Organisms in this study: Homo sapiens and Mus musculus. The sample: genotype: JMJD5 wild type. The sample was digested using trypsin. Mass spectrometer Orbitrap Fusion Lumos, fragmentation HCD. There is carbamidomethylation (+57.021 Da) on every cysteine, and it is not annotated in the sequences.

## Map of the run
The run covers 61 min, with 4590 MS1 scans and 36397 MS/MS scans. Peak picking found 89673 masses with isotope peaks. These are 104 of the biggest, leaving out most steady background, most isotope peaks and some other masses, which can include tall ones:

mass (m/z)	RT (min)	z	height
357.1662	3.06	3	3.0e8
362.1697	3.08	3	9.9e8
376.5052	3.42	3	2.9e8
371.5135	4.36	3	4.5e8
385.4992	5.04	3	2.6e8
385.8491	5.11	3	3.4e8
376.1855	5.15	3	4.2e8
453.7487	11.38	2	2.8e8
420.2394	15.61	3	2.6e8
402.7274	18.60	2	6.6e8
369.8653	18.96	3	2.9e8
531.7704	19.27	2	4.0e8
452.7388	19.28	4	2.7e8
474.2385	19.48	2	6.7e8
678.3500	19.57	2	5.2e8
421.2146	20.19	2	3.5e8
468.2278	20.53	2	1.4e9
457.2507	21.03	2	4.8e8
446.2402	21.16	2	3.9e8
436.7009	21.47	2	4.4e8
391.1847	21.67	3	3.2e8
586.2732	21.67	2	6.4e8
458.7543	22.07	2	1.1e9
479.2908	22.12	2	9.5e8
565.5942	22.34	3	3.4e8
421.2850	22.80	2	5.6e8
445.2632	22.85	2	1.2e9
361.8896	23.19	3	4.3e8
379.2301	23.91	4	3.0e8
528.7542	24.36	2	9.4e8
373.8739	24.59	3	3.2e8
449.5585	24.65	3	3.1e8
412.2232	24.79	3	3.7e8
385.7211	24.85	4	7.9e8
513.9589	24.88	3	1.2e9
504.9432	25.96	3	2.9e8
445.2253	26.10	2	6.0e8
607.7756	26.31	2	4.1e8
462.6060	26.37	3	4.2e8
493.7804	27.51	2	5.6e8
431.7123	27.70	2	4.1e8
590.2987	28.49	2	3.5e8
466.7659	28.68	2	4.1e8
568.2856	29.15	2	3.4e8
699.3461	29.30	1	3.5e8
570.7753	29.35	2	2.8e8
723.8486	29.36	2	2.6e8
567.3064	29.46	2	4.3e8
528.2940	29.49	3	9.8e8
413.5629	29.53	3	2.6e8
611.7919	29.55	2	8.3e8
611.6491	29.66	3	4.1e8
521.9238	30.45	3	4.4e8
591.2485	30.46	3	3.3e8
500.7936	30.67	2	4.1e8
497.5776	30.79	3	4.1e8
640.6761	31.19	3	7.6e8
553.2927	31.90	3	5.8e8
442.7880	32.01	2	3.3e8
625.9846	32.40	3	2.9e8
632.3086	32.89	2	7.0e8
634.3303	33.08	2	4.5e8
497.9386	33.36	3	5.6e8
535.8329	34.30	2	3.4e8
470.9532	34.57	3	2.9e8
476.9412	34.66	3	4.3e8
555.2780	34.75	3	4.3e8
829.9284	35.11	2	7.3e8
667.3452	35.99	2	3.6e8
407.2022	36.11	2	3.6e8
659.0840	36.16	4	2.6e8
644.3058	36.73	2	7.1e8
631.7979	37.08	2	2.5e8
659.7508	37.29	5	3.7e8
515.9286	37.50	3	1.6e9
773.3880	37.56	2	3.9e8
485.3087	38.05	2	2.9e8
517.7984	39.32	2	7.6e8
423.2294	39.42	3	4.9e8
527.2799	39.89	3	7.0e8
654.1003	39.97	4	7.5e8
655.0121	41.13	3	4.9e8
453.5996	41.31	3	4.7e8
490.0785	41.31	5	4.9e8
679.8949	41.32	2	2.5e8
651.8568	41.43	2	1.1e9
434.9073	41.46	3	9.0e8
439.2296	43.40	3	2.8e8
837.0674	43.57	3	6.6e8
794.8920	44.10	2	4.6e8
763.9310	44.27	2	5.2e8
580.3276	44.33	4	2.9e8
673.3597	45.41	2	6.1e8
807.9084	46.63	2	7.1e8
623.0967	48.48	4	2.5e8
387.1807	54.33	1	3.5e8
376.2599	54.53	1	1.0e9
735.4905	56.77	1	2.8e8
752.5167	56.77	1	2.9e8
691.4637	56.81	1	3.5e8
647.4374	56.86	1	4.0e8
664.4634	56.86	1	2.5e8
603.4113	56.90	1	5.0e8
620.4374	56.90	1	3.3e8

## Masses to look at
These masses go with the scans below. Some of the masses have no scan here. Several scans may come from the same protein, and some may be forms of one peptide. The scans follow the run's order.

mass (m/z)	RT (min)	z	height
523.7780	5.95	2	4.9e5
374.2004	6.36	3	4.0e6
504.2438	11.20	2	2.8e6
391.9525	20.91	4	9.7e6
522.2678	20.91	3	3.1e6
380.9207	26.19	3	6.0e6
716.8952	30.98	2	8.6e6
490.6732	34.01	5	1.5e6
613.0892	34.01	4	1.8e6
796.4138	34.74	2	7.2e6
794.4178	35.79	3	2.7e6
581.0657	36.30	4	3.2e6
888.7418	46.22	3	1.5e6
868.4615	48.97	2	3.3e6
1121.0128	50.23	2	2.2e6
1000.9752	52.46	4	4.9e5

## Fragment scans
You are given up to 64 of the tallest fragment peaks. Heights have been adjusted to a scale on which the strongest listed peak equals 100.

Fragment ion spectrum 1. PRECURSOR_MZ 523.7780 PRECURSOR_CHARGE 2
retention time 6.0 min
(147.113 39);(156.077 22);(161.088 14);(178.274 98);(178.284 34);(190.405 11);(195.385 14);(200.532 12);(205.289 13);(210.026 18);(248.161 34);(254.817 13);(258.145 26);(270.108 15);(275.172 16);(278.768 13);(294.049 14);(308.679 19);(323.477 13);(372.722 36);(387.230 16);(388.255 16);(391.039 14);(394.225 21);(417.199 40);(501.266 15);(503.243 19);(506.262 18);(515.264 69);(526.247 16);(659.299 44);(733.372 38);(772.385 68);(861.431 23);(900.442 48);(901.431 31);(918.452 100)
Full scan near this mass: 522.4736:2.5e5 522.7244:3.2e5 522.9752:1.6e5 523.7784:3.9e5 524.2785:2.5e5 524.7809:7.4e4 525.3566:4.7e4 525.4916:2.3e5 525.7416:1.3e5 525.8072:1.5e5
Proposed peptides:
  KGQSEEIQK	firm, 99%
From: Large ribosomal subunit protein eL24 (RPL24, P83731)
Ions assigned:
(147.113 39) y1+;(156.077 22) unassigned;(161.088 14) unassigned;(178.274 98) unassigned;(178.284 34) unassigned;(190.405 11) unassigned;(195.385 14) unassigned;(200.532 12) unassigned;(205.289 13) unassigned;(210.026 18) unassigned;(248.161 34) unassigned;(254.817 13) unassigned;(258.145 26) y2-NH3+;(270.108 15) unassigned;(275.172 16) y2+;(278.768 13) unassigned;(294.049 14) unassigned;(308.679 19) unassigned;(323.477 13) unassigned;(372.722 36) unassigned;(387.230 16) unassigned;(388.255 16) y3+;(391.039 14) unassigned;(394.225 21) unassigned;(417.199 40) unassigned;(501.266 15) unassigned;(503.243 19) unassigned;(506.262 18) unassigned;(515.264 69) precursor-NH3++;(526.247 16) unassigned;(659.299 44) b6+;(733.372 38) y6+;(772.385 68) b7+;(861.431 23) y7+;(900.442 48) b8+;(901.431 31) y8-NH3+;(918.452 100) y8+

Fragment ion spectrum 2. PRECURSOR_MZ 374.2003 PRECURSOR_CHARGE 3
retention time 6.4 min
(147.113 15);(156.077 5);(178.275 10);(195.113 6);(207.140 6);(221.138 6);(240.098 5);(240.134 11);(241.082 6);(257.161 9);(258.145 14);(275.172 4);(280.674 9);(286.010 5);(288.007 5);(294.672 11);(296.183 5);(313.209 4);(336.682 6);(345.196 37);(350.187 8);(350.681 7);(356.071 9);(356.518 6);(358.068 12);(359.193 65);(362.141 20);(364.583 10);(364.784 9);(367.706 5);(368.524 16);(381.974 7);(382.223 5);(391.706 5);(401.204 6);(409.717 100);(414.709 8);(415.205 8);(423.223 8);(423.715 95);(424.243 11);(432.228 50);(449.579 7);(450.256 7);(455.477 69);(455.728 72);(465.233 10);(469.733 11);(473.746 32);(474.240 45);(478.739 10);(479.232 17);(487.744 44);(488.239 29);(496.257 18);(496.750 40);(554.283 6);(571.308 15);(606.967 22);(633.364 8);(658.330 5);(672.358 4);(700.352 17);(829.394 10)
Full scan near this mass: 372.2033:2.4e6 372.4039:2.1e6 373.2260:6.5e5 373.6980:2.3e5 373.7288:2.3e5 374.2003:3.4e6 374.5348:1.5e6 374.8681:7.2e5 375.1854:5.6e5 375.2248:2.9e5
Proposed peptides:
  RRQFEEQK	firm, 99%
From: Synergin gamma (SYNRG, Q9UMZ2)
Ions assigned:
(147.113 15) y1+;(156.077 5) unassigned;(178.275 10) unassigned;(195.113 6) unassigned;(207.140 6) unassigned;(221.138 6) b3++;(240.098 5) unassigned;(240.134 11) unassigned;(241.082 6) unassigned;(257.161 9) y2-H2O+;(258.145 14) y2-NH3+;(275.172 4) y2+;(280.674 9) unassigned;(286.010 5) unassigned;(288.007 5) unassigned;(294.672 11) b4++;(296.183 5) b2-NH3+;(313.209 4) b2+;(336.682 6) unassigned;(345.196 37) unassigned;(350.187 8) b5-H2O++;(350.681 7) b5-NH3++;(356.071 9) unassigned;(356.518 6) unassigned;(358.068 12) unassigned;(359.193 65) b5++;(362.141 20) unassigned;(364.583 10) unassigned;(364.784 9) unassigned;(367.706 5) unassigned;(368.524 16) precursor-NH3+++;(381.974 7) unassigned;(382.223 5) unassigned;(391.706 5) unassigned;(401.204 6) unassigned;(409.717 100) unassigned;(414.709 8) b6-H2O++;(415.205 8) b6-NH3++;(423.223 8) unassigned;(423.715 95) b6++;(424.243 11) b3-NH3+;(432.228 50) unassigned;(449.579 7) unassigned;(450.256 7) unassigned;(455.477 69) unassigned;(455.728 72) unassigned;(465.233 10) unassigned;(469.733 11) unassigned;(473.746 32) unassigned;(474.240 45) unassigned;(478.739 10) b7-H2O++;(479.232 17) b7-NH3++;(487.744 44) b7++;(488.239 29) unassigned;(496.257 18) unassigned;(496.750 40) unassigned;(554.283 6) unassigned;(571.308 15) b4-NH3+;(606.967 22) unassigned;(633.364 8) unassigned;(658.330 5) unassigned;(672.358 4) unassigned;(700.352 17) b5-NH3+;(829.394 10) b6-NH3+

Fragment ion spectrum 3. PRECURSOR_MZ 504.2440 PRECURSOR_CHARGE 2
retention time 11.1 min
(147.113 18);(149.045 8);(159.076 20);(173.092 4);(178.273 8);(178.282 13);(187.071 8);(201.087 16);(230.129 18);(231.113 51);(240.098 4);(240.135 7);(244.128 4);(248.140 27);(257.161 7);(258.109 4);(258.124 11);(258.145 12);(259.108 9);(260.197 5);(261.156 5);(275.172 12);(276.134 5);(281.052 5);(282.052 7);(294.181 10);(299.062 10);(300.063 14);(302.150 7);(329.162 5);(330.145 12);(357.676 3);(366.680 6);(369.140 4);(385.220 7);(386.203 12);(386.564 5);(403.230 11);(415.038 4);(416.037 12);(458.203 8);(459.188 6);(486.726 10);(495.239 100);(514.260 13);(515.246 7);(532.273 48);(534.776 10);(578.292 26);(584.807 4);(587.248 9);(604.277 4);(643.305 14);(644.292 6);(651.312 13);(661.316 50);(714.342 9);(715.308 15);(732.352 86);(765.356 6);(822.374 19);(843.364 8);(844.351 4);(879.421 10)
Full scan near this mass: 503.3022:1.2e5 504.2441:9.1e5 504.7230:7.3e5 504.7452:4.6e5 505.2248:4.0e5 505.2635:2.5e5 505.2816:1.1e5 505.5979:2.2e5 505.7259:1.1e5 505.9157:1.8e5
Proposed peptides:
  QFAEEQQK	firm, 99%
From: Synergin gamma (SYNRG, Q9UMZ2)
Ions assigned:
(147.113 18) y1+;(149.045 8) unassigned;(159.076 20) unassigned;(173.092 4) internal-AE-CO;(178.273 8) unassigned;(178.282 13) unassigned;(187.071 8) unassigned;(201.087 16) internal-AE;(230.129 18) unassigned;(231.113 51) unassigned;(240.098 4) internal-EQ-H2O;(240.135 7) unassigned;(244.128 4) unassigned;(248.140 27) a2+;(257.161 7) y2-H2O+;(258.109 4) internal-EQ;(258.124 11) b2-H2O+;(258.145 12) y2-NH3+;(259.108 9) b2-NH3+;(260.197 5) unassigned;(261.156 5) unassigned;(275.172 12) y2+;(276.134 5) b2+;(281.052 5) unassigned;(282.052 7) unassigned;(294.181 10) unassigned;(299.062 10) unassigned;(300.063 14) unassigned;(302.150 7) unassigned;(329.162 5) b3-H2O+;(330.145 12) b3-NH3+;(357.676 3) y6-H2O++;(366.680 6) y6++;(369.140 4) unassigned;(385.220 7) y3-H2O+;(386.203 12) y3-NH3+;(386.564 5) unassigned;(403.230 11) y3+;(415.038 4) unassigned;(416.037 12) unassigned;(458.203 8) b4-H2O+;(459.188 6) b4-NH3+;(486.726 10) unassigned;(495.239 100) precursor-H2O++;(514.260 13) y4-H2O+;(515.246 7) y4-NH3+;(532.273 48) y4+;(534.776 10) unassigned;(578.292 26) unassigned;(584.807 4) unassigned;(587.248 9) b5-H2O+;(604.277 4) unassigned;(643.305 14) y5-H2O+;(644.292 6) y5-NH3+;(651.312 13) unassigned;(661.316 50) y5+;(714.342 9) y6-H2O+;(715.308 15) b6-H2O+;(732.352 86) y6+;(765.356 6) unassigned;(822.374 19) unassigned;(843.364 8) b7-H2O+;(844.351 4) b7-NH3+;(879.421 10) y7+

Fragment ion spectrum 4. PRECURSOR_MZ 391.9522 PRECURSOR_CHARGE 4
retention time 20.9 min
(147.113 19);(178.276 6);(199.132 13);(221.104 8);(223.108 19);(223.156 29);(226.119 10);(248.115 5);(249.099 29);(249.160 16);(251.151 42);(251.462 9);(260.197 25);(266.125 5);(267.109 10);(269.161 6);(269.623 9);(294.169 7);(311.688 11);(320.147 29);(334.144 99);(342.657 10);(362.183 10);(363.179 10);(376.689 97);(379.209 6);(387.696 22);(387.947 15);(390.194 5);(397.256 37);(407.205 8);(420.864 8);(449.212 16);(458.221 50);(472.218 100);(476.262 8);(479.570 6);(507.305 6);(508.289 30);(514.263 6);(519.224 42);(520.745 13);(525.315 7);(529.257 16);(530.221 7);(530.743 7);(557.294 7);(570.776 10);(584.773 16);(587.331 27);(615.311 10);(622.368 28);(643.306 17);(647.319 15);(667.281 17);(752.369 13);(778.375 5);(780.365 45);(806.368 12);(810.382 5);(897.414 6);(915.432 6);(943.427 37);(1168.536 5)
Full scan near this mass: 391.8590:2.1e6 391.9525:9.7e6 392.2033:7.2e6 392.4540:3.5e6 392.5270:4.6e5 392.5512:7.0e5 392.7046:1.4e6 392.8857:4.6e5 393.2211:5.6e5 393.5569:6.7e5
Proposed peptides:
  HEDREIYPQHLK	firm, 99%
From: Mediator of RNA polymerase II transcription subunit 13 (MED13, Q9UHV7)
Ions assigned:
(147.113 19) y1+;(178.276 6) unassigned;(199.132 13) y3++;(221.104 8) unassigned;(223.108 19) unassigned;(223.156 29) internal-HL-CO;(226.119 10) internal-PQ;(248.115 5) unassigned;(249.099 29) b2-H2O+;(249.160 16) unassigned;(251.151 42) internal-HL;(251.462 9) unassigned;(260.197 25) y2+;(266.125 5) internal-QH;(267.109 10) b2+;(269.161 6) unassigned;(269.623 9) b4++;(294.169 7) unassigned;(311.688 11) y5++;(320.147 29) unassigned;(334.144 99) b5++;(342.657 10) unassigned;(362.183 10) unassigned;(363.179 10) internal-PQH;(376.689 97) unassigned;(379.209 6) internal-QHL;(387.696 22) precursor-NH3++++;(387.947 15) precursor-NH3++++ isotope;(390.194 5) unassigned;(397.256 37) y3+;(407.205 8) unassigned;(420.864 8) unassigned;(449.212 16) unassigned;(458.221 50) unassigned;(472.218 100) b7++;(476.262 8) internal-PQHL;(479.570 6) unassigned;(507.305 6) y4-H2O+;(508.289 30) y4-NH3+;(514.263 6) internal-DREI;(519.224 42) unassigned;(520.745 13) b8++;(525.315 7) y4+;(529.257 16) unassigned;(530.221 7) internal-EDRE;(530.743 7) unassigned;(557.294 7) unassigned;(570.776 10) unassigned;(584.773 16) b9++;(587.331 27) unassigned;(615.311 10) unassigned;(622.368 28) y5+;(643.306 17) unassigned;(647.319 15) unassigned;(667.281 17) b5+;(752.369 13) a6+;(778.375 5) unassigned;(780.365 45) b6+;(806.368 12) unassigned;(810.382 5) unassigned;(897.414 6) unassigned;(915.432 6) a7+;(943.427 37) b7+;(1168.536 5) b9+
Looks chimeric with: LYSYKPCDK (3+), giving 519.224 is y4+; 647.319 is y5+; 810.382 is y6+; 897.414 is y7+

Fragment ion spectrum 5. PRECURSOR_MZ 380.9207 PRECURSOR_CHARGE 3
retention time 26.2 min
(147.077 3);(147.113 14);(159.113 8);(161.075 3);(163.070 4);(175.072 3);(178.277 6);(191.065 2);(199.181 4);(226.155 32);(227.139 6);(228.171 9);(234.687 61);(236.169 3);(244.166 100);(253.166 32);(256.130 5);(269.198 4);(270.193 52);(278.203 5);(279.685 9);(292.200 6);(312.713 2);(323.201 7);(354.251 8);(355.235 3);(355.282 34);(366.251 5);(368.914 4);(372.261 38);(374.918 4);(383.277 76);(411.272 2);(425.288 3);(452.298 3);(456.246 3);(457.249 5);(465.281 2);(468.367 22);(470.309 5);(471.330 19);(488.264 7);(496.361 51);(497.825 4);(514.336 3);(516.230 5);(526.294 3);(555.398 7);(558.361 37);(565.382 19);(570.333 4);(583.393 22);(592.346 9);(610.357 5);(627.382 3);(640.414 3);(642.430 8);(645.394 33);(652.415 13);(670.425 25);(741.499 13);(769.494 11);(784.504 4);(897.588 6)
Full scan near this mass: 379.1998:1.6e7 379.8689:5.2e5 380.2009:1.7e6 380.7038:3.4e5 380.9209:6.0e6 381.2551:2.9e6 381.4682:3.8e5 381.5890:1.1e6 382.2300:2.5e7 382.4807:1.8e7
Proposed peptides:
  LRLLSSVKPK	firm, 99%
From: Synergin gamma (SYNRG, Q9UMZ2)
Ions assigned:
(147.077 3) internal-SS-CO;(147.113 14) y1+;(159.113 8) unassigned;(161.075 3) unassigned;(163.070 4) unassigned;(175.072 3) internal-SS;(178.277 6) unassigned;(191.065 2) unassigned;(199.181 4) unassigned;(226.155 32) y2-H2O+;(227.139 6) y2-NH3+;(228.171 9) internal-VK;(234.687 61) unassigned;(236.169 3) y4++;(244.166 100) y2+;(253.166 32) b2-NH3+;(256.130 5) unassigned;(269.198 4) unassigned;(270.193 52) b2+;(278.203 5) unassigned;(279.685 9) y5++;(292.200 6) b5++;(312.713 2) unassigned;(323.201 7) y6++;(354.251 8) y3-H2O+;(355.235 3) y3-NH3+;(355.282 34) a3+;(366.251 5) b3-NH3+;(368.914 4) unassigned;(372.261 38) y3+;(374.918 4) precursor-H2O+++;(383.277 76) b3+;(411.272 2) unassigned;(425.288 3) unassigned;(452.298 3) unassigned;(456.246 3) unassigned;(457.249 5) unassigned;(465.281 2) unassigned;(468.367 22) a4+;(470.309 5) internal-RLLS;(471.330 19) y4+;(488.264 7) unassigned;(496.361 51) b4+;(497.825 4) b9++;(514.336 3) y9++;(516.230 5) unassigned;(526.294 3) unassigned;(555.398 7) a5+;(558.361 37) y5+;(565.382 19) b5-H2O+;(570.333 4) unassigned;(583.393 22) b5+;(592.346 9) unassigned;(610.357 5) unassigned;(627.382 3) y6-H2O+;(640.414 3) unassigned;(642.430 8) a6+;(645.394 33) y6+;(652.415 13) b6-H2O+;(670.425 25) b6+;(741.499 13) a7+;(769.494 11) b7+;(784.504 4) unassigned;(897.588 6) b8+

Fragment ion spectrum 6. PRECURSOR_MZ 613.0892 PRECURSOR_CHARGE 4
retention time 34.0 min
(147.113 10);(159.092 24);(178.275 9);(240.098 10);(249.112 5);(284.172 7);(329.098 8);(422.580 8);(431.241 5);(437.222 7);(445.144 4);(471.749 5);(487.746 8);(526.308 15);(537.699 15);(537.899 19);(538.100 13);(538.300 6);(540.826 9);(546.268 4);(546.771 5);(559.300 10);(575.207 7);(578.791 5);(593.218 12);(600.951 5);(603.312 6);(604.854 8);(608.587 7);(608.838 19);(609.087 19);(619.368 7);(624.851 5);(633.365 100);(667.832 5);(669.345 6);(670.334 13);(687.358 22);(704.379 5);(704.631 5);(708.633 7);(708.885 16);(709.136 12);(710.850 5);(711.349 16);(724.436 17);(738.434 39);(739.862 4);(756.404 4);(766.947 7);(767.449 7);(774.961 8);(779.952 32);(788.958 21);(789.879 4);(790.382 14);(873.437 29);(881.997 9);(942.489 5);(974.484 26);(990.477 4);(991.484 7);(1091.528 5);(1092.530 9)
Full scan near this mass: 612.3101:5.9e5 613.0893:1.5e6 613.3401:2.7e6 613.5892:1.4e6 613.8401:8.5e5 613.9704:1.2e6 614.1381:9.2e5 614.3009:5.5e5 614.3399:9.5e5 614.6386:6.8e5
Proposed peptides:
  KRTVRPWGVQGPLTWQQFHK	firm, 99%
From: Mediator of RNA polymerase II transcription subunit 13 (MED13, Q9UHV7)
Ions assigned:
(147.113 10) y1+;(159.092 24) imm. W;(178.275 9) unassigned;(240.098 10) unassigned;(249.112 5) unassigned;(284.172 7) y2+;(329.098 8) unassigned;(422.580 8) b11+++;(431.241 5) y3+;(437.222 7) y6++;(445.144 4) unassigned;(471.749 5) unassigned;(487.746 8) y7++;(526.308 15) b14+++;(537.699 15) unassigned;(537.899 19) unassigned;(538.100 13) unassigned;(538.300 6) unassigned;(540.826 9) b9++;(546.268 4) unassigned;(546.771 5) unassigned;(559.300 10) y4+;(575.207 7) unassigned;(578.791 5) unassigned;(593.218 12) unassigned;(600.951 5) unassigned;(603.312 6) unassigned;(604.854 8) b10++;(608.587 7) precursor-H2O++++;(608.838 19) precursor-NH3++++;(609.087 19) precursor-NH3++++ isotope;(619.368 7) unassigned;(624.851 5) b11-NH3++;(633.365 100) b11++;(667.832 5) unassigned;(669.345 6) unassigned;(670.334 13) y5-NH3+;(687.358 22) y5+;(704.379 5) unassigned;(704.631 5) unassigned;(708.633 7) unassigned;(708.885 16) unassigned;(709.136 12) unassigned;(710.850 5) unassigned;(711.349 16) unassigned;(724.436 17) unassigned;(738.434 39) b13++;(739.862 4) unassigned;(756.404 4) unassigned;(766.947 7) unassigned;(767.449 7) unassigned;(774.961 8) unassigned;(779.952 32) b14-H2O++;(788.958 21) b14++;(789.879 4) unassigned;(790.382 14) unassigned;(873.437 29) y6+;(881.997 9) b15++;(942.489 5) unassigned;(974.484 26) y7+;(990.477 4) unassigned;(991.484 7) unassigned;(1091.528 5) unassigned;(1092.530 9) unassigned

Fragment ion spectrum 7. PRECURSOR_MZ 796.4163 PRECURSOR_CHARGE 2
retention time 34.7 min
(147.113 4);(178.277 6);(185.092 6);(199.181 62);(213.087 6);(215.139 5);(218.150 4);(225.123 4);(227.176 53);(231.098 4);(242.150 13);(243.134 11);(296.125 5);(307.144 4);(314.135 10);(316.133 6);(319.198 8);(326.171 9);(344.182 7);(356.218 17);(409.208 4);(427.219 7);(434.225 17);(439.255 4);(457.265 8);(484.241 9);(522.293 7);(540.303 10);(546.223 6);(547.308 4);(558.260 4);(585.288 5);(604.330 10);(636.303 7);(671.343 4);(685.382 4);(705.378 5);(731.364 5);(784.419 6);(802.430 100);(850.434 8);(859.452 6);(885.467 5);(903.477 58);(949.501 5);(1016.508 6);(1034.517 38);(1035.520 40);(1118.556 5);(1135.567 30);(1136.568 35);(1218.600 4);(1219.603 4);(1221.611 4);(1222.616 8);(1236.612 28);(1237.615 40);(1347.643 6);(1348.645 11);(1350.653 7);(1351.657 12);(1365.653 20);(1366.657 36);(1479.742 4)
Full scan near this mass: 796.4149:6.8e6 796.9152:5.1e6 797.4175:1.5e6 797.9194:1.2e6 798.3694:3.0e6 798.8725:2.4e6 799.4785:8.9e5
Proposed peptides:
  ILETTMTPTGIDTAK	firm, 99%
From: Synergin gamma (SYNRG, Q9UMZ2)
Ions assigned:
(147.113 4) y1+;(178.277 6) unassigned;(185.092 6) unassigned;(199.181 62) a2+;(213.087 6) internal-ET-H2O;(215.139 5) internal-LE-CO;(218.150 4) y2+;(225.123 4) internal-LE-H2O;(227.176 53) b2+;(231.098 4) internal-ET;(242.150 13) unassigned;(243.134 11) internal-LE;(296.125 5) unassigned;(307.144 4) unassigned;(314.135 10) unassigned;(316.133 6) unassigned;(319.198 8) y3+;(326.171 9) internal-LET-H2O;(344.182 7) internal-LET;(356.218 17) b3+;(409.208 4) unassigned;(427.219 7) unassigned;(434.225 17) y4+;(439.255 4) b4-H2O+;(457.265 8) b4+;(484.241 9) internal-PTGID;(522.293 7) unassigned;(540.303 10) b5-H2O+;(546.223 6) unassigned;(547.308 4) y5+;(558.260 4) unassigned;(585.288 5) internal-PTGIDT;(604.330 10) y6+;(636.303 7) unassigned;(671.343 4) b6-H2O+;(685.382 4) unassigned;(705.378 5) y7+;(731.364 5) y14-NH3++;(784.419 6) y8-H2O+;(802.430 100) y8+;(850.434 8) unassigned;(859.452 6) unassigned;(885.467 5) y9-H2O+;(903.477 58) y9+;(949.501 5) unassigned;(1016.508 6) y10-H2O+;(1034.517 38) y10+;(1035.520 40) y10+ isotope;(1118.556 5) unassigned;(1135.567 30) y11+;(1136.568 35) y11+ isotope;(1218.600 4) y12-H2O+;(1219.603 4) y12-H2O+ isotope;(1221.611 4) unassigned;(1222.616 8) unassigned;(1236.612 28) y12+;(1237.615 40) y12+ isotope;(1347.643 6) y13-H2O+;(1348.645 11) unassigned;(1350.653 7) unassigned;(1351.657 12) unassigned;(1365.653 20) y13+;(1366.657 36) unassigned;(1479.742 4) unassigned

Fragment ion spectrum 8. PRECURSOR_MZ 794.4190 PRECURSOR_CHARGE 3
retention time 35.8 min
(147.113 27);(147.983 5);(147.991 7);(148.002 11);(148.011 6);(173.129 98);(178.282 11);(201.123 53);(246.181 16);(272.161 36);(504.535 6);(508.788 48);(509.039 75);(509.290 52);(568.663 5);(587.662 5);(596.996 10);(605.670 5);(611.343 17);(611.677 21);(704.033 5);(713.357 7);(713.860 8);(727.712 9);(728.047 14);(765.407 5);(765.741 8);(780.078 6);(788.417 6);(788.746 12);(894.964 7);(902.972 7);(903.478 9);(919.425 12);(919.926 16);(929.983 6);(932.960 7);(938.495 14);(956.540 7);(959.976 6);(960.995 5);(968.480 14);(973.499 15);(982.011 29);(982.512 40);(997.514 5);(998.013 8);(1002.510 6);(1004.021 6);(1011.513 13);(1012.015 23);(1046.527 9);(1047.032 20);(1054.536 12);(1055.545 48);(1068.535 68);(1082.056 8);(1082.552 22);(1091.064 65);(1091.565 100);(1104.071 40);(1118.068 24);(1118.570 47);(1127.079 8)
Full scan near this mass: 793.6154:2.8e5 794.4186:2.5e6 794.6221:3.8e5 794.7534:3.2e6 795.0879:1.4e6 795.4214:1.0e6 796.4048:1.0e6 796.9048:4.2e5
Proposed peptides:
  SLAFSAFTQCRRPLPTSTNVK	firm, 99%
From: Mediator of RNA polymerase II transcription subunit 13 (MED13, Q9UHV7)
Ions assigned:
(147.113 27) y1+;(147.983 5) unassigned;(147.991 7) unassigned;(148.002 11) unassigned;(148.011 6) unassigned;(173.129 98) a2+;(178.282 11) unassigned;(201.123 53) b2+;(246.181 16) y2+;(272.161 36) b3+;(504.535 6) unassigned;(508.788 48) unassigned;(509.039 75) unassigned;(509.290 52) unassigned;(568.663 5) unassigned;(587.662 5) unassigned;(596.996 10) unassigned;(605.670 5) unassigned;(611.343 17) unassigned;(611.677 21) unassigned;(704.033 5) y18+++;(713.357 7) b12++;(713.860 8) b12++ isotope;(727.712 9) y19+++;(728.047 14) y19+++ isotope;(765.407 5) y20+++;(765.741 8) y20+++ isotope;(780.078 6) unassigned;(788.417 6) precursor-H2O+++;(788.746 12) precursor-NH3+++;(894.964 7) unassigned;(902.972 7) y15++;(903.478 9) y15++ isotope;(919.425 12) unassigned;(919.926 16) unassigned;(929.983 6) y16-NH3++;(932.960 7) unassigned;(938.495 14) y16++;(956.540 7) y9+;(959.976 6) unassigned;(960.995 5) b17++;(968.480 14) unassigned;(973.499 15) y17-NH3++;(982.011 29) y17++;(982.512 40) y17++ isotope;(997.514 5) unassigned;(998.013 8) unassigned;(1002.510 6) b18-H2O++;(1004.021 6) unassigned;(1011.513 13) b18++;(1012.015 23) b18++ isotope;(1046.527 9) unassigned;(1047.032 20) y18-NH3++;(1054.536 12) unassigned;(1055.545 48) y18++;(1068.535 68) b19++;(1082.056 8) y19-H2O++;(1082.552 22) y19-NH3++;(1091.064 65) y19++;(1091.565 100) y19++ isotope;(1104.071 40) unassigned;(1118.068 24) b20++;(1118.570 47) b20++ isotope;(1127.079 8) unassigned

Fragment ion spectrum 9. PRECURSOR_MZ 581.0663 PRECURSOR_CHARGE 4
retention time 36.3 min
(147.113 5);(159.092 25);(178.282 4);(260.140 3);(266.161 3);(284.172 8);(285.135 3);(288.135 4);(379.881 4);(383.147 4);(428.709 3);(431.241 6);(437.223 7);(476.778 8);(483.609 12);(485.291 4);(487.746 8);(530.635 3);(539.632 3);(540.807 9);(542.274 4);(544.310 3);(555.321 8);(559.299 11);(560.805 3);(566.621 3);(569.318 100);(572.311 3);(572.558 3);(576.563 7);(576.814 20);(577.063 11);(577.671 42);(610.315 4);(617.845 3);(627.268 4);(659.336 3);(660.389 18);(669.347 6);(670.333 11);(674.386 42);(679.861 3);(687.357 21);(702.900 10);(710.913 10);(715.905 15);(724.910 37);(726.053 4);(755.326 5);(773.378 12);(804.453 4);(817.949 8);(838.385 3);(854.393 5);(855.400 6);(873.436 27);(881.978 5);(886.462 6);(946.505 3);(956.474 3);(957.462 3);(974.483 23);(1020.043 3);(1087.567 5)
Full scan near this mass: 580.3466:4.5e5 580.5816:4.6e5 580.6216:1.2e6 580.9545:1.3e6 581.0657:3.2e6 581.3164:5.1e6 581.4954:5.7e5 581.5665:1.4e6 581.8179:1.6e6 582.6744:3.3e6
Compared with scan 6, this peptide measures about 128.09 Da lighter. Recurring here: that scan's y2+, y3+, y4+, y5+, y6+, y6++, y7+ and y7++. Moved by the same mass, divided by the ion's charge: scan 6's b9++ to 476.778 (b8++ here), b10++ to 540.807 (b9++ here), b11++ to 569.318 (b10++ here), b11+++ to 379.881 (b10+++ here), b13++ to 674.386 (b12++ here).
Proposed peptides:
  RTVRPWGVQGPLTWQQFHK	firm, 99%
From: Mediator of RNA polymerase II transcription subunit 13 (MED13, Q9UHV7)
Ions assigned:
(147.113 5) y1+;(159.092 25) imm. W;(178.282 4) unassigned;(260.140 3) internal-TW-CO;(266.161 3) y2-H2O+;(284.172 8) y2+;(285.135 3) internal-FH;(288.135 4) internal-TW;(379.881 4) b10+++;(383.147 4) unassigned;(428.709 3) y6-NH3++;(431.241 6) y3+;(437.223 7) y6++;(476.778 8) b8++;(483.609 12) b13+++;(485.291 4) unassigned;(487.746 8) y7++;(530.635 3) unassigned;(539.632 3) unassigned;(540.807 9) b9++;(542.274 4) y4-NH3+;(544.310 3) unassigned;(555.321 8) unassigned;(559.299 11) y4+;(560.805 3) b10-NH3++;(566.621 3) unassigned;(569.318 100) b10++;(572.311 3) unassigned;(572.558 3) unassigned;(576.563 7) precursor-H2O++++;(576.814 20) precursor-NH3++++;(577.063 11) precursor-NH3++++ isotope;(577.671 42) unassigned;(610.315 4) unassigned;(617.845 3) b11++;(627.268 4) unassigned;(659.336 3) unassigned;(660.389 18) unassigned;(669.347 6) unassigned;(670.333 11) y5-NH3+;(674.386 42) b12++;(679.861 3) unassigned;(687.357 21) y5+;(702.900 10) unassigned;(710.913 10) unassigned;(715.905 15) b13-H2O++;(724.910 37) b13++;(726.053 4) unassigned;(755.326 5) unassigned;(773.378 12) unassigned;(804.453 4) unassigned;(817.949 8) b14++;(838.385 3) unassigned;(854.393 5) unassigned;(855.400 6) unassigned;(873.436 27) y6+;(881.978 5) b15++;(886.462 6) unassigned;(946.505 3) unassigned;(956.474 3) y7-H2O+;(957.462 3) y7-NH3+;(974.483 23) y7+;(1020.043 3) unassigned;(1087.567 5) y8+

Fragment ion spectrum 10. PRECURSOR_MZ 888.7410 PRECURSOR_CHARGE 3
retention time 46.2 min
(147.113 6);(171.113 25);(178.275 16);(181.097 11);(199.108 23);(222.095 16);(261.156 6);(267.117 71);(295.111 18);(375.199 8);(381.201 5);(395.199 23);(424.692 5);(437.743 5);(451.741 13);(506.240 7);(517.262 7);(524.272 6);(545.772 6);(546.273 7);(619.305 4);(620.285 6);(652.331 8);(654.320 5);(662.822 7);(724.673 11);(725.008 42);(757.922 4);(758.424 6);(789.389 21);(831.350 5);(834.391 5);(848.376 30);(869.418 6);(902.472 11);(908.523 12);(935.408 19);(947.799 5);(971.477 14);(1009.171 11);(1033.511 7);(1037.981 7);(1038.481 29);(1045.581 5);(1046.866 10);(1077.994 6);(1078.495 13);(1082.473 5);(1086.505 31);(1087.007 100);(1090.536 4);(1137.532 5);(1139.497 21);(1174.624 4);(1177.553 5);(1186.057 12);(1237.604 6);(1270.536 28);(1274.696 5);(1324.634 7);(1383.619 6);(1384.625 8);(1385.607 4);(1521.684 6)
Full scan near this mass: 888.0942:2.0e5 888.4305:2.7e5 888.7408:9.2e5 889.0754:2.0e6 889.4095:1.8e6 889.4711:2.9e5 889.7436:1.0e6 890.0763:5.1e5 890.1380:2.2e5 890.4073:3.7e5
Proposed peptides:
  MYPTPPSLEQHIMGFSPMNMNNK	firm, 99%
From: Mediator of RNA polymerase II transcription subunit 13 (MED13, Q9UHV7)
Ions assigned:
(147.113 6) y1+;(171.113 25) unassigned;(178.275 16) unassigned;(181.097 11) unassigned;(199.108 23) unassigned;(222.095 16) unassigned;(261.156 6) y2+;(267.117 71) a2+;(295.111 18) b2+;(375.199 8) y3+;(381.201 5) unassigned;(395.199 23) unassigned;(424.692 5) y7++;(437.743 5) unassigned;(451.741 13) unassigned;(506.240 7) y4+;(517.262 7) unassigned;(524.272 6) internal-PPSLE;(545.772 6) unassigned;(546.273 7) unassigned;(619.305 4) unassigned;(620.285 6) y5+;(652.331 8) internal-PPSLEQ;(654.320 5) unassigned;(662.822 7) unassigned;(724.673 11) unassigned;(725.008 42) unassigned;(757.922 4) unassigned;(758.424 6) unassigned;(789.389 21) unassigned;(831.350 5) y7-NH3+;(834.391 5) unassigned;(848.376 30) y7+;(869.418 6) b8-H2O+;(902.472 11) unassigned;(908.523 12) unassigned;(935.408 19) y8+;(947.799 5) unassigned;(971.477 14) unassigned;(1009.171 11) unassigned;(1033.511 7) unassigned;(1037.981 7) y18++;(1038.481 29) unassigned;(1045.581 5) unassigned;(1046.866 10) unassigned;(1077.994 6) y19-NH3++;(1078.495 13) y19-NH3++ isotope;(1082.473 5) y9+;(1086.505 31) y19++;(1087.007 100) unassigned;(1090.536 4) unassigned;(1137.532 5) unassigned;(1139.497 21) y10+;(1174.624 4) unassigned;(1177.553 5) unassigned;(1186.057 12) unassigned;(1237.604 6) unassigned;(1270.536 28) y11+;(1274.696 5) unassigned;(1324.634 7) unassigned;(1383.619 6) y12+;(1384.625 8) y12+ isotope;(1385.607 4) unassigned;(1521.684 6) unassigned

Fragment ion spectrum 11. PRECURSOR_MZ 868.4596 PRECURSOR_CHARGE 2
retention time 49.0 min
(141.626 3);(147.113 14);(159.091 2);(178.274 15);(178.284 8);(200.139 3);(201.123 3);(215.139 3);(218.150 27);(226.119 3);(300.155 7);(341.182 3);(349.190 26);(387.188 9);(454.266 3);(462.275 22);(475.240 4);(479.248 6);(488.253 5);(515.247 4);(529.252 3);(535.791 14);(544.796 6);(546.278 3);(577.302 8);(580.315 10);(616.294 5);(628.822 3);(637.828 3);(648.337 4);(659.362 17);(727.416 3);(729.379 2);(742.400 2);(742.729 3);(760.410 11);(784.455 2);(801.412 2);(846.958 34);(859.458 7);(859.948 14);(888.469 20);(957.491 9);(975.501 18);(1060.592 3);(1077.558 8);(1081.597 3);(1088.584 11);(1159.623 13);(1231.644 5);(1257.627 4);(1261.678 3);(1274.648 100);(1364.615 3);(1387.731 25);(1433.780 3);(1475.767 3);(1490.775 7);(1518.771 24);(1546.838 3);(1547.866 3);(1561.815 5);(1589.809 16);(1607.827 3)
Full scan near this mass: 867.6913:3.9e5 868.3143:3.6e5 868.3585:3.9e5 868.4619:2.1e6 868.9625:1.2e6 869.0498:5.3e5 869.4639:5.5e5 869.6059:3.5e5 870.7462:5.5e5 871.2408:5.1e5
Proposed peptides:
  (carb)-FQRAITGASLADIMAK	tentative, 50%
From: Large ribosomal subunit protein eL24 (RPL24, P83731), if the peptide is right
Ions assigned:
(141.626 3) unassigned;(147.113 14) y1+;(159.091 2) unassigned;(178.274 15) unassigned;(178.284 8) unassigned;(200.139 3) y2-H2O+;(201.123 3) y2-NH3+;(215.139 3) internal-IT;(218.150 27) y2+;(226.119 3) unassigned;(300.155 7) internal-LAD;(341.182 3) unassigned;(349.190 26) y3+;(387.188 9) internal-SLAD;(454.266 3) unassigned;(462.275 22) y4+;(475.240 4) b3+;(479.248 6) b9-H2O++;(488.253 5) b9++;(515.247 4) unassigned;(529.252 3) b4-NH3+;(535.791 14) b10-H2O++;(544.796 6) b10++;(546.278 3) b4+;(577.302 8) y5+;(580.315 10) b11++;(616.294 5) unassigned;(628.822 3) b12-H2O++;(637.828 3) b12++;(648.337 4) y6+;(659.362 17) b5+;(727.416 3) unassigned;(729.379 2) unassigned;(742.400 2) b6-H2O+;(742.729 3) unassigned;(760.410 11) b6+;(784.455 2) unassigned;(801.412 2) unassigned;(846.958 34) unassigned;(859.458 7) precursor-H2O++;(859.948 14) precursor-NH3++;(888.469 20) b8+;(957.491 9) b9-H2O+;(975.501 18) b9+;(1060.592 3) a10+;(1077.558 8) y11+;(1081.597 3) unassigned;(1088.584 11) b10+;(1159.623 13) b11+;(1231.644 5) unassigned;(1257.627 4) b12-NH3+;(1261.678 3) y13+;(1274.648 100) b12+;(1364.615 3) unassigned;(1387.731 25) b13+;(1433.780 3) unassigned;(1475.767 3) unassigned;(1490.775 7) a14+;(1518.771 24) b14+;(1546.838 3) unassigned;(1547.866 3) unassigned;(1561.815 5) a15+;(1589.809 16) b15+;(1607.827 3) unassigned

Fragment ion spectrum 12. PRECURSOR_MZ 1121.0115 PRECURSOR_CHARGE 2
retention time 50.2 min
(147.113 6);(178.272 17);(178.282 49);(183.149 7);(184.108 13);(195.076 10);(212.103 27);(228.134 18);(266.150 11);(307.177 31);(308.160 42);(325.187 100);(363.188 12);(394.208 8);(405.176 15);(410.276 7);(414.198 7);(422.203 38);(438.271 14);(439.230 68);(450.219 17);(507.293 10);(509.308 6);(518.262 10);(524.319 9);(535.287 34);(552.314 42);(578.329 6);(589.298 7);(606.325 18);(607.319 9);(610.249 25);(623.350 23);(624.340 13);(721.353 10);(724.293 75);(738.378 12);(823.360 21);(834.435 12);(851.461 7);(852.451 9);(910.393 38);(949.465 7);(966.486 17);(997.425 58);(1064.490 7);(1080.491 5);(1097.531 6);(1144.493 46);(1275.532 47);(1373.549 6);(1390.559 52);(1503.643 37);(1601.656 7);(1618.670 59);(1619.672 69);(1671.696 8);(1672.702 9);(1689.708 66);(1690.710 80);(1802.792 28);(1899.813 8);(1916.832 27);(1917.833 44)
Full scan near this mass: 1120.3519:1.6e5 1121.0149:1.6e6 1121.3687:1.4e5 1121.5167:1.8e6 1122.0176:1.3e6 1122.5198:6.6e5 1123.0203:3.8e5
Proposed peptides:
  NPLNLADLDMFSSVNCSSEK	firm, 99%
From: Synergin gamma (SYNRG, Q9UMZ2)
Ions assigned:
(147.113 6) y1+;(178.272 17) unassigned;(178.282 49) unassigned;(183.149 7) unassigned;(184.108 13) a2+;(195.076 10) b2-NH3+;(212.103 27) b2+;(228.134 18) internal-LN;(266.150 11) unassigned;(307.177 31) b3-H2O+;(308.160 42) b3-NH3+;(325.187 100) b3+;(363.188 12) y3+;(394.208 8) unassigned;(405.176 15) unassigned;(410.276 7) unassigned;(414.198 7) internal-NLAD;(422.203 38) b4-NH3+;(438.271 14) internal-PLNL;(439.230 68) b4+;(450.219 17) y4+;(507.293 10) unassigned;(509.308 6) internal-PLNLA;(518.262 10) unassigned;(524.319 9) a5+;(535.287 34) b5-NH3+;(552.314 42) b5+;(578.329 6) unassigned;(589.298 7) unassigned;(606.325 18) b6-NH3+;(607.319 9) unassigned;(610.249 25) y5+;(623.350 23) b6+;(624.340 13) unassigned;(721.353 10) b7-NH3+;(724.293 75) y6+;(738.378 12) b7+;(823.360 21) y7+;(834.435 12) b8-NH3+;(851.461 7) b8+;(852.451 9) unassigned;(910.393 38) y8+;(949.465 7) b9-NH3+;(966.486 17) b9+;(997.425 58) y9+;(1064.490 7) unassigned;(1080.491 5) unassigned;(1097.531 6) b10+;(1144.493 46) y10+;(1275.532 47) y11+;(1373.549 6) unassigned;(1390.559 52) y12+;(1503.643 37) y13+;(1601.656 7) y14-NH3+;(1618.670 59) y14+;(1619.672 69) y14+ isotope;(1671.696 8) y15-H2O+;(1672.702 9) y15-H2O+ isotope;(1689.708 66) y15+;(1690.710 80) y15+ isotope;(1802.792 28) y16+;(1899.813 8) y17-NH3+;(1916.832 27) y17+;(1917.833 44) y17+ isotope

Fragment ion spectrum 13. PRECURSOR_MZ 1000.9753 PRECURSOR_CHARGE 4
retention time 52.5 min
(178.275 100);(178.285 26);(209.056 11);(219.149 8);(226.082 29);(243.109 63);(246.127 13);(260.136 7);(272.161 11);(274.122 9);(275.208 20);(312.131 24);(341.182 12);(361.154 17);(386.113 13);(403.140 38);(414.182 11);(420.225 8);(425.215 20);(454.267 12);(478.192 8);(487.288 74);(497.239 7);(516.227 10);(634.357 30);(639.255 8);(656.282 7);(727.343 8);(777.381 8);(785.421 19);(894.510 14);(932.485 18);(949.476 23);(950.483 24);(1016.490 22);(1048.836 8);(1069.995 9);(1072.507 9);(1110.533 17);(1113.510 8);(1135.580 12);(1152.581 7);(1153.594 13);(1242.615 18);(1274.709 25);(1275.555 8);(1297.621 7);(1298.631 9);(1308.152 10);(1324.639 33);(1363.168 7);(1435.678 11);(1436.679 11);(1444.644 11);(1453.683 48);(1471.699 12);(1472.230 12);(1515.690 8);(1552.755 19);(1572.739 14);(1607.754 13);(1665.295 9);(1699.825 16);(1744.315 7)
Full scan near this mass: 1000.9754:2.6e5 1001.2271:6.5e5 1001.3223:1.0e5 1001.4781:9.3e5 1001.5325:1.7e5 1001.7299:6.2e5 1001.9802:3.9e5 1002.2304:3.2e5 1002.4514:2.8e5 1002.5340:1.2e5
Proposed peptides:
  NQCLSAIASDAEQEPKIDPYAFVEGDEEFLFPDKK	good, 90%
From: Mediator of RNA polymerase II transcription subunit 13 (MED13, Q9UHV7)
Ions assigned:
(178.275 100) unassigned;(178.285 26) unassigned;(209.056 11) unassigned;(219.149 8) unassigned;(226.082 29) b2-NH3+;(243.109 63) b2+;(246.127 13) internal-CL-CO;(260.136 7) unassigned;(272.161 11) internal-LSA;(274.122 9) internal-CL;(275.208 20) y2+;(312.131 24) unassigned;(341.182 12) internal-PDK;(361.154 17) internal-CLS;(386.113 13) b3-NH3+;(403.140 38) b3+;(414.182 11) unassigned;(420.225 8) unassigned;(425.215 20) unassigned;(454.267 12) internal-PKID;(478.192 8) unassigned;(487.288 74) y4+;(497.239 7) unassigned;(516.227 10) b4+;(634.357 30) y5+;(639.255 8) unassigned;(656.282 7) b6-H2O+;(727.343 8) y12++;(777.381 8) unassigned;(785.421 19) unassigned;(894.510 14) y7+;(932.485 18) unassigned;(949.476 23) unassigned;(950.483 24) unassigned;(1016.490 22) unassigned;(1048.836 8) unassigned;(1069.995 9) unassigned;(1072.507 9) unassigned;(1110.533 17) unassigned;(1113.510 8) b11-H2O+;(1135.580 12) y9-NH3+;(1152.581 7) unassigned;(1153.594 13) unassigned;(1242.615 18) y21++;(1274.709 25) unassigned;(1275.555 8) unassigned;(1297.621 7) unassigned;(1298.631 9) y22-NH3++;(1308.152 10) unassigned;(1324.639 33) y11+;(1363.168 7) unassigned;(1435.678 11) y24++;(1436.679 11) unassigned;(1444.644 11) unassigned;(1453.683 48) y12+;(1471.699 12) unassigned;(1472.230 12) unassigned;(1515.690 8) unassigned;(1552.755 19) y13+;(1572.739 14) unassigned;(1607.754 13) y28++;(1665.295 9) unassigned;(1699.825 16) y14+;(1744.315 7) unassigned

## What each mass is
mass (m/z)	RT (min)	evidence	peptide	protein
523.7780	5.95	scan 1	KGQSEEIQK	RPL24
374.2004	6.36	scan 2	RRQFEEQK	SYNRG
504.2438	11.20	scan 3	QFAEEQQK	SYNRG
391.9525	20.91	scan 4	HEDREIYPQHLK	MED13
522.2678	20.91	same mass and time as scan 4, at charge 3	HEDREIYPQHLK	MED13
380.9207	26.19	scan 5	LRLLSSVKPK	SYNRG
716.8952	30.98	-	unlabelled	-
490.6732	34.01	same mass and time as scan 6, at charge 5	KRTVRPWGVQGPLTWQQFHK	MED13
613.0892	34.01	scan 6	KRTVRPWGVQGPLTWQQFHK	MED13
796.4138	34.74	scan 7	ILETTMTPTGIDTAK	SYNRG
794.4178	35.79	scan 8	SLAFSAFTQCRRPLPTSTNVK	MED13
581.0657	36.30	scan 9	RTVRPWGVQGPLTWQQFHK	MED13
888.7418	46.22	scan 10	MYPTPPSLEQHIMGFSPMNMNNK	MED13
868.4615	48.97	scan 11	(carb)-FQRAITGASLADIMAK (only a guess)	RPL24, if the peptide is right
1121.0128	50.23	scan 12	NPLNLADLDMFSSVNCSSEK	SYNRG
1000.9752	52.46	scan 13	NQCLSAIASDAEQEPKIDPYAFVEGDEEFLFPDKK	MED13

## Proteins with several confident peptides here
- Scans 2, 3, 5, 7 and 12: 5 peptides of Synergin gamma (SYNRG, Q9UMZ2). These scans cover residues 118-125, 140-147, 150-159, 306-320 and 610-629 of its 1314 residues.
- Scans 4, 6, 8, 9, 10 and 13: 6 peptides of Mediator of RNA polymerase II transcription subunit 13 (MED13, Q9UHV7). These scans cover residues 679-713, 833-855, 1296-1315 and 1701-1733 of its 2174 residues.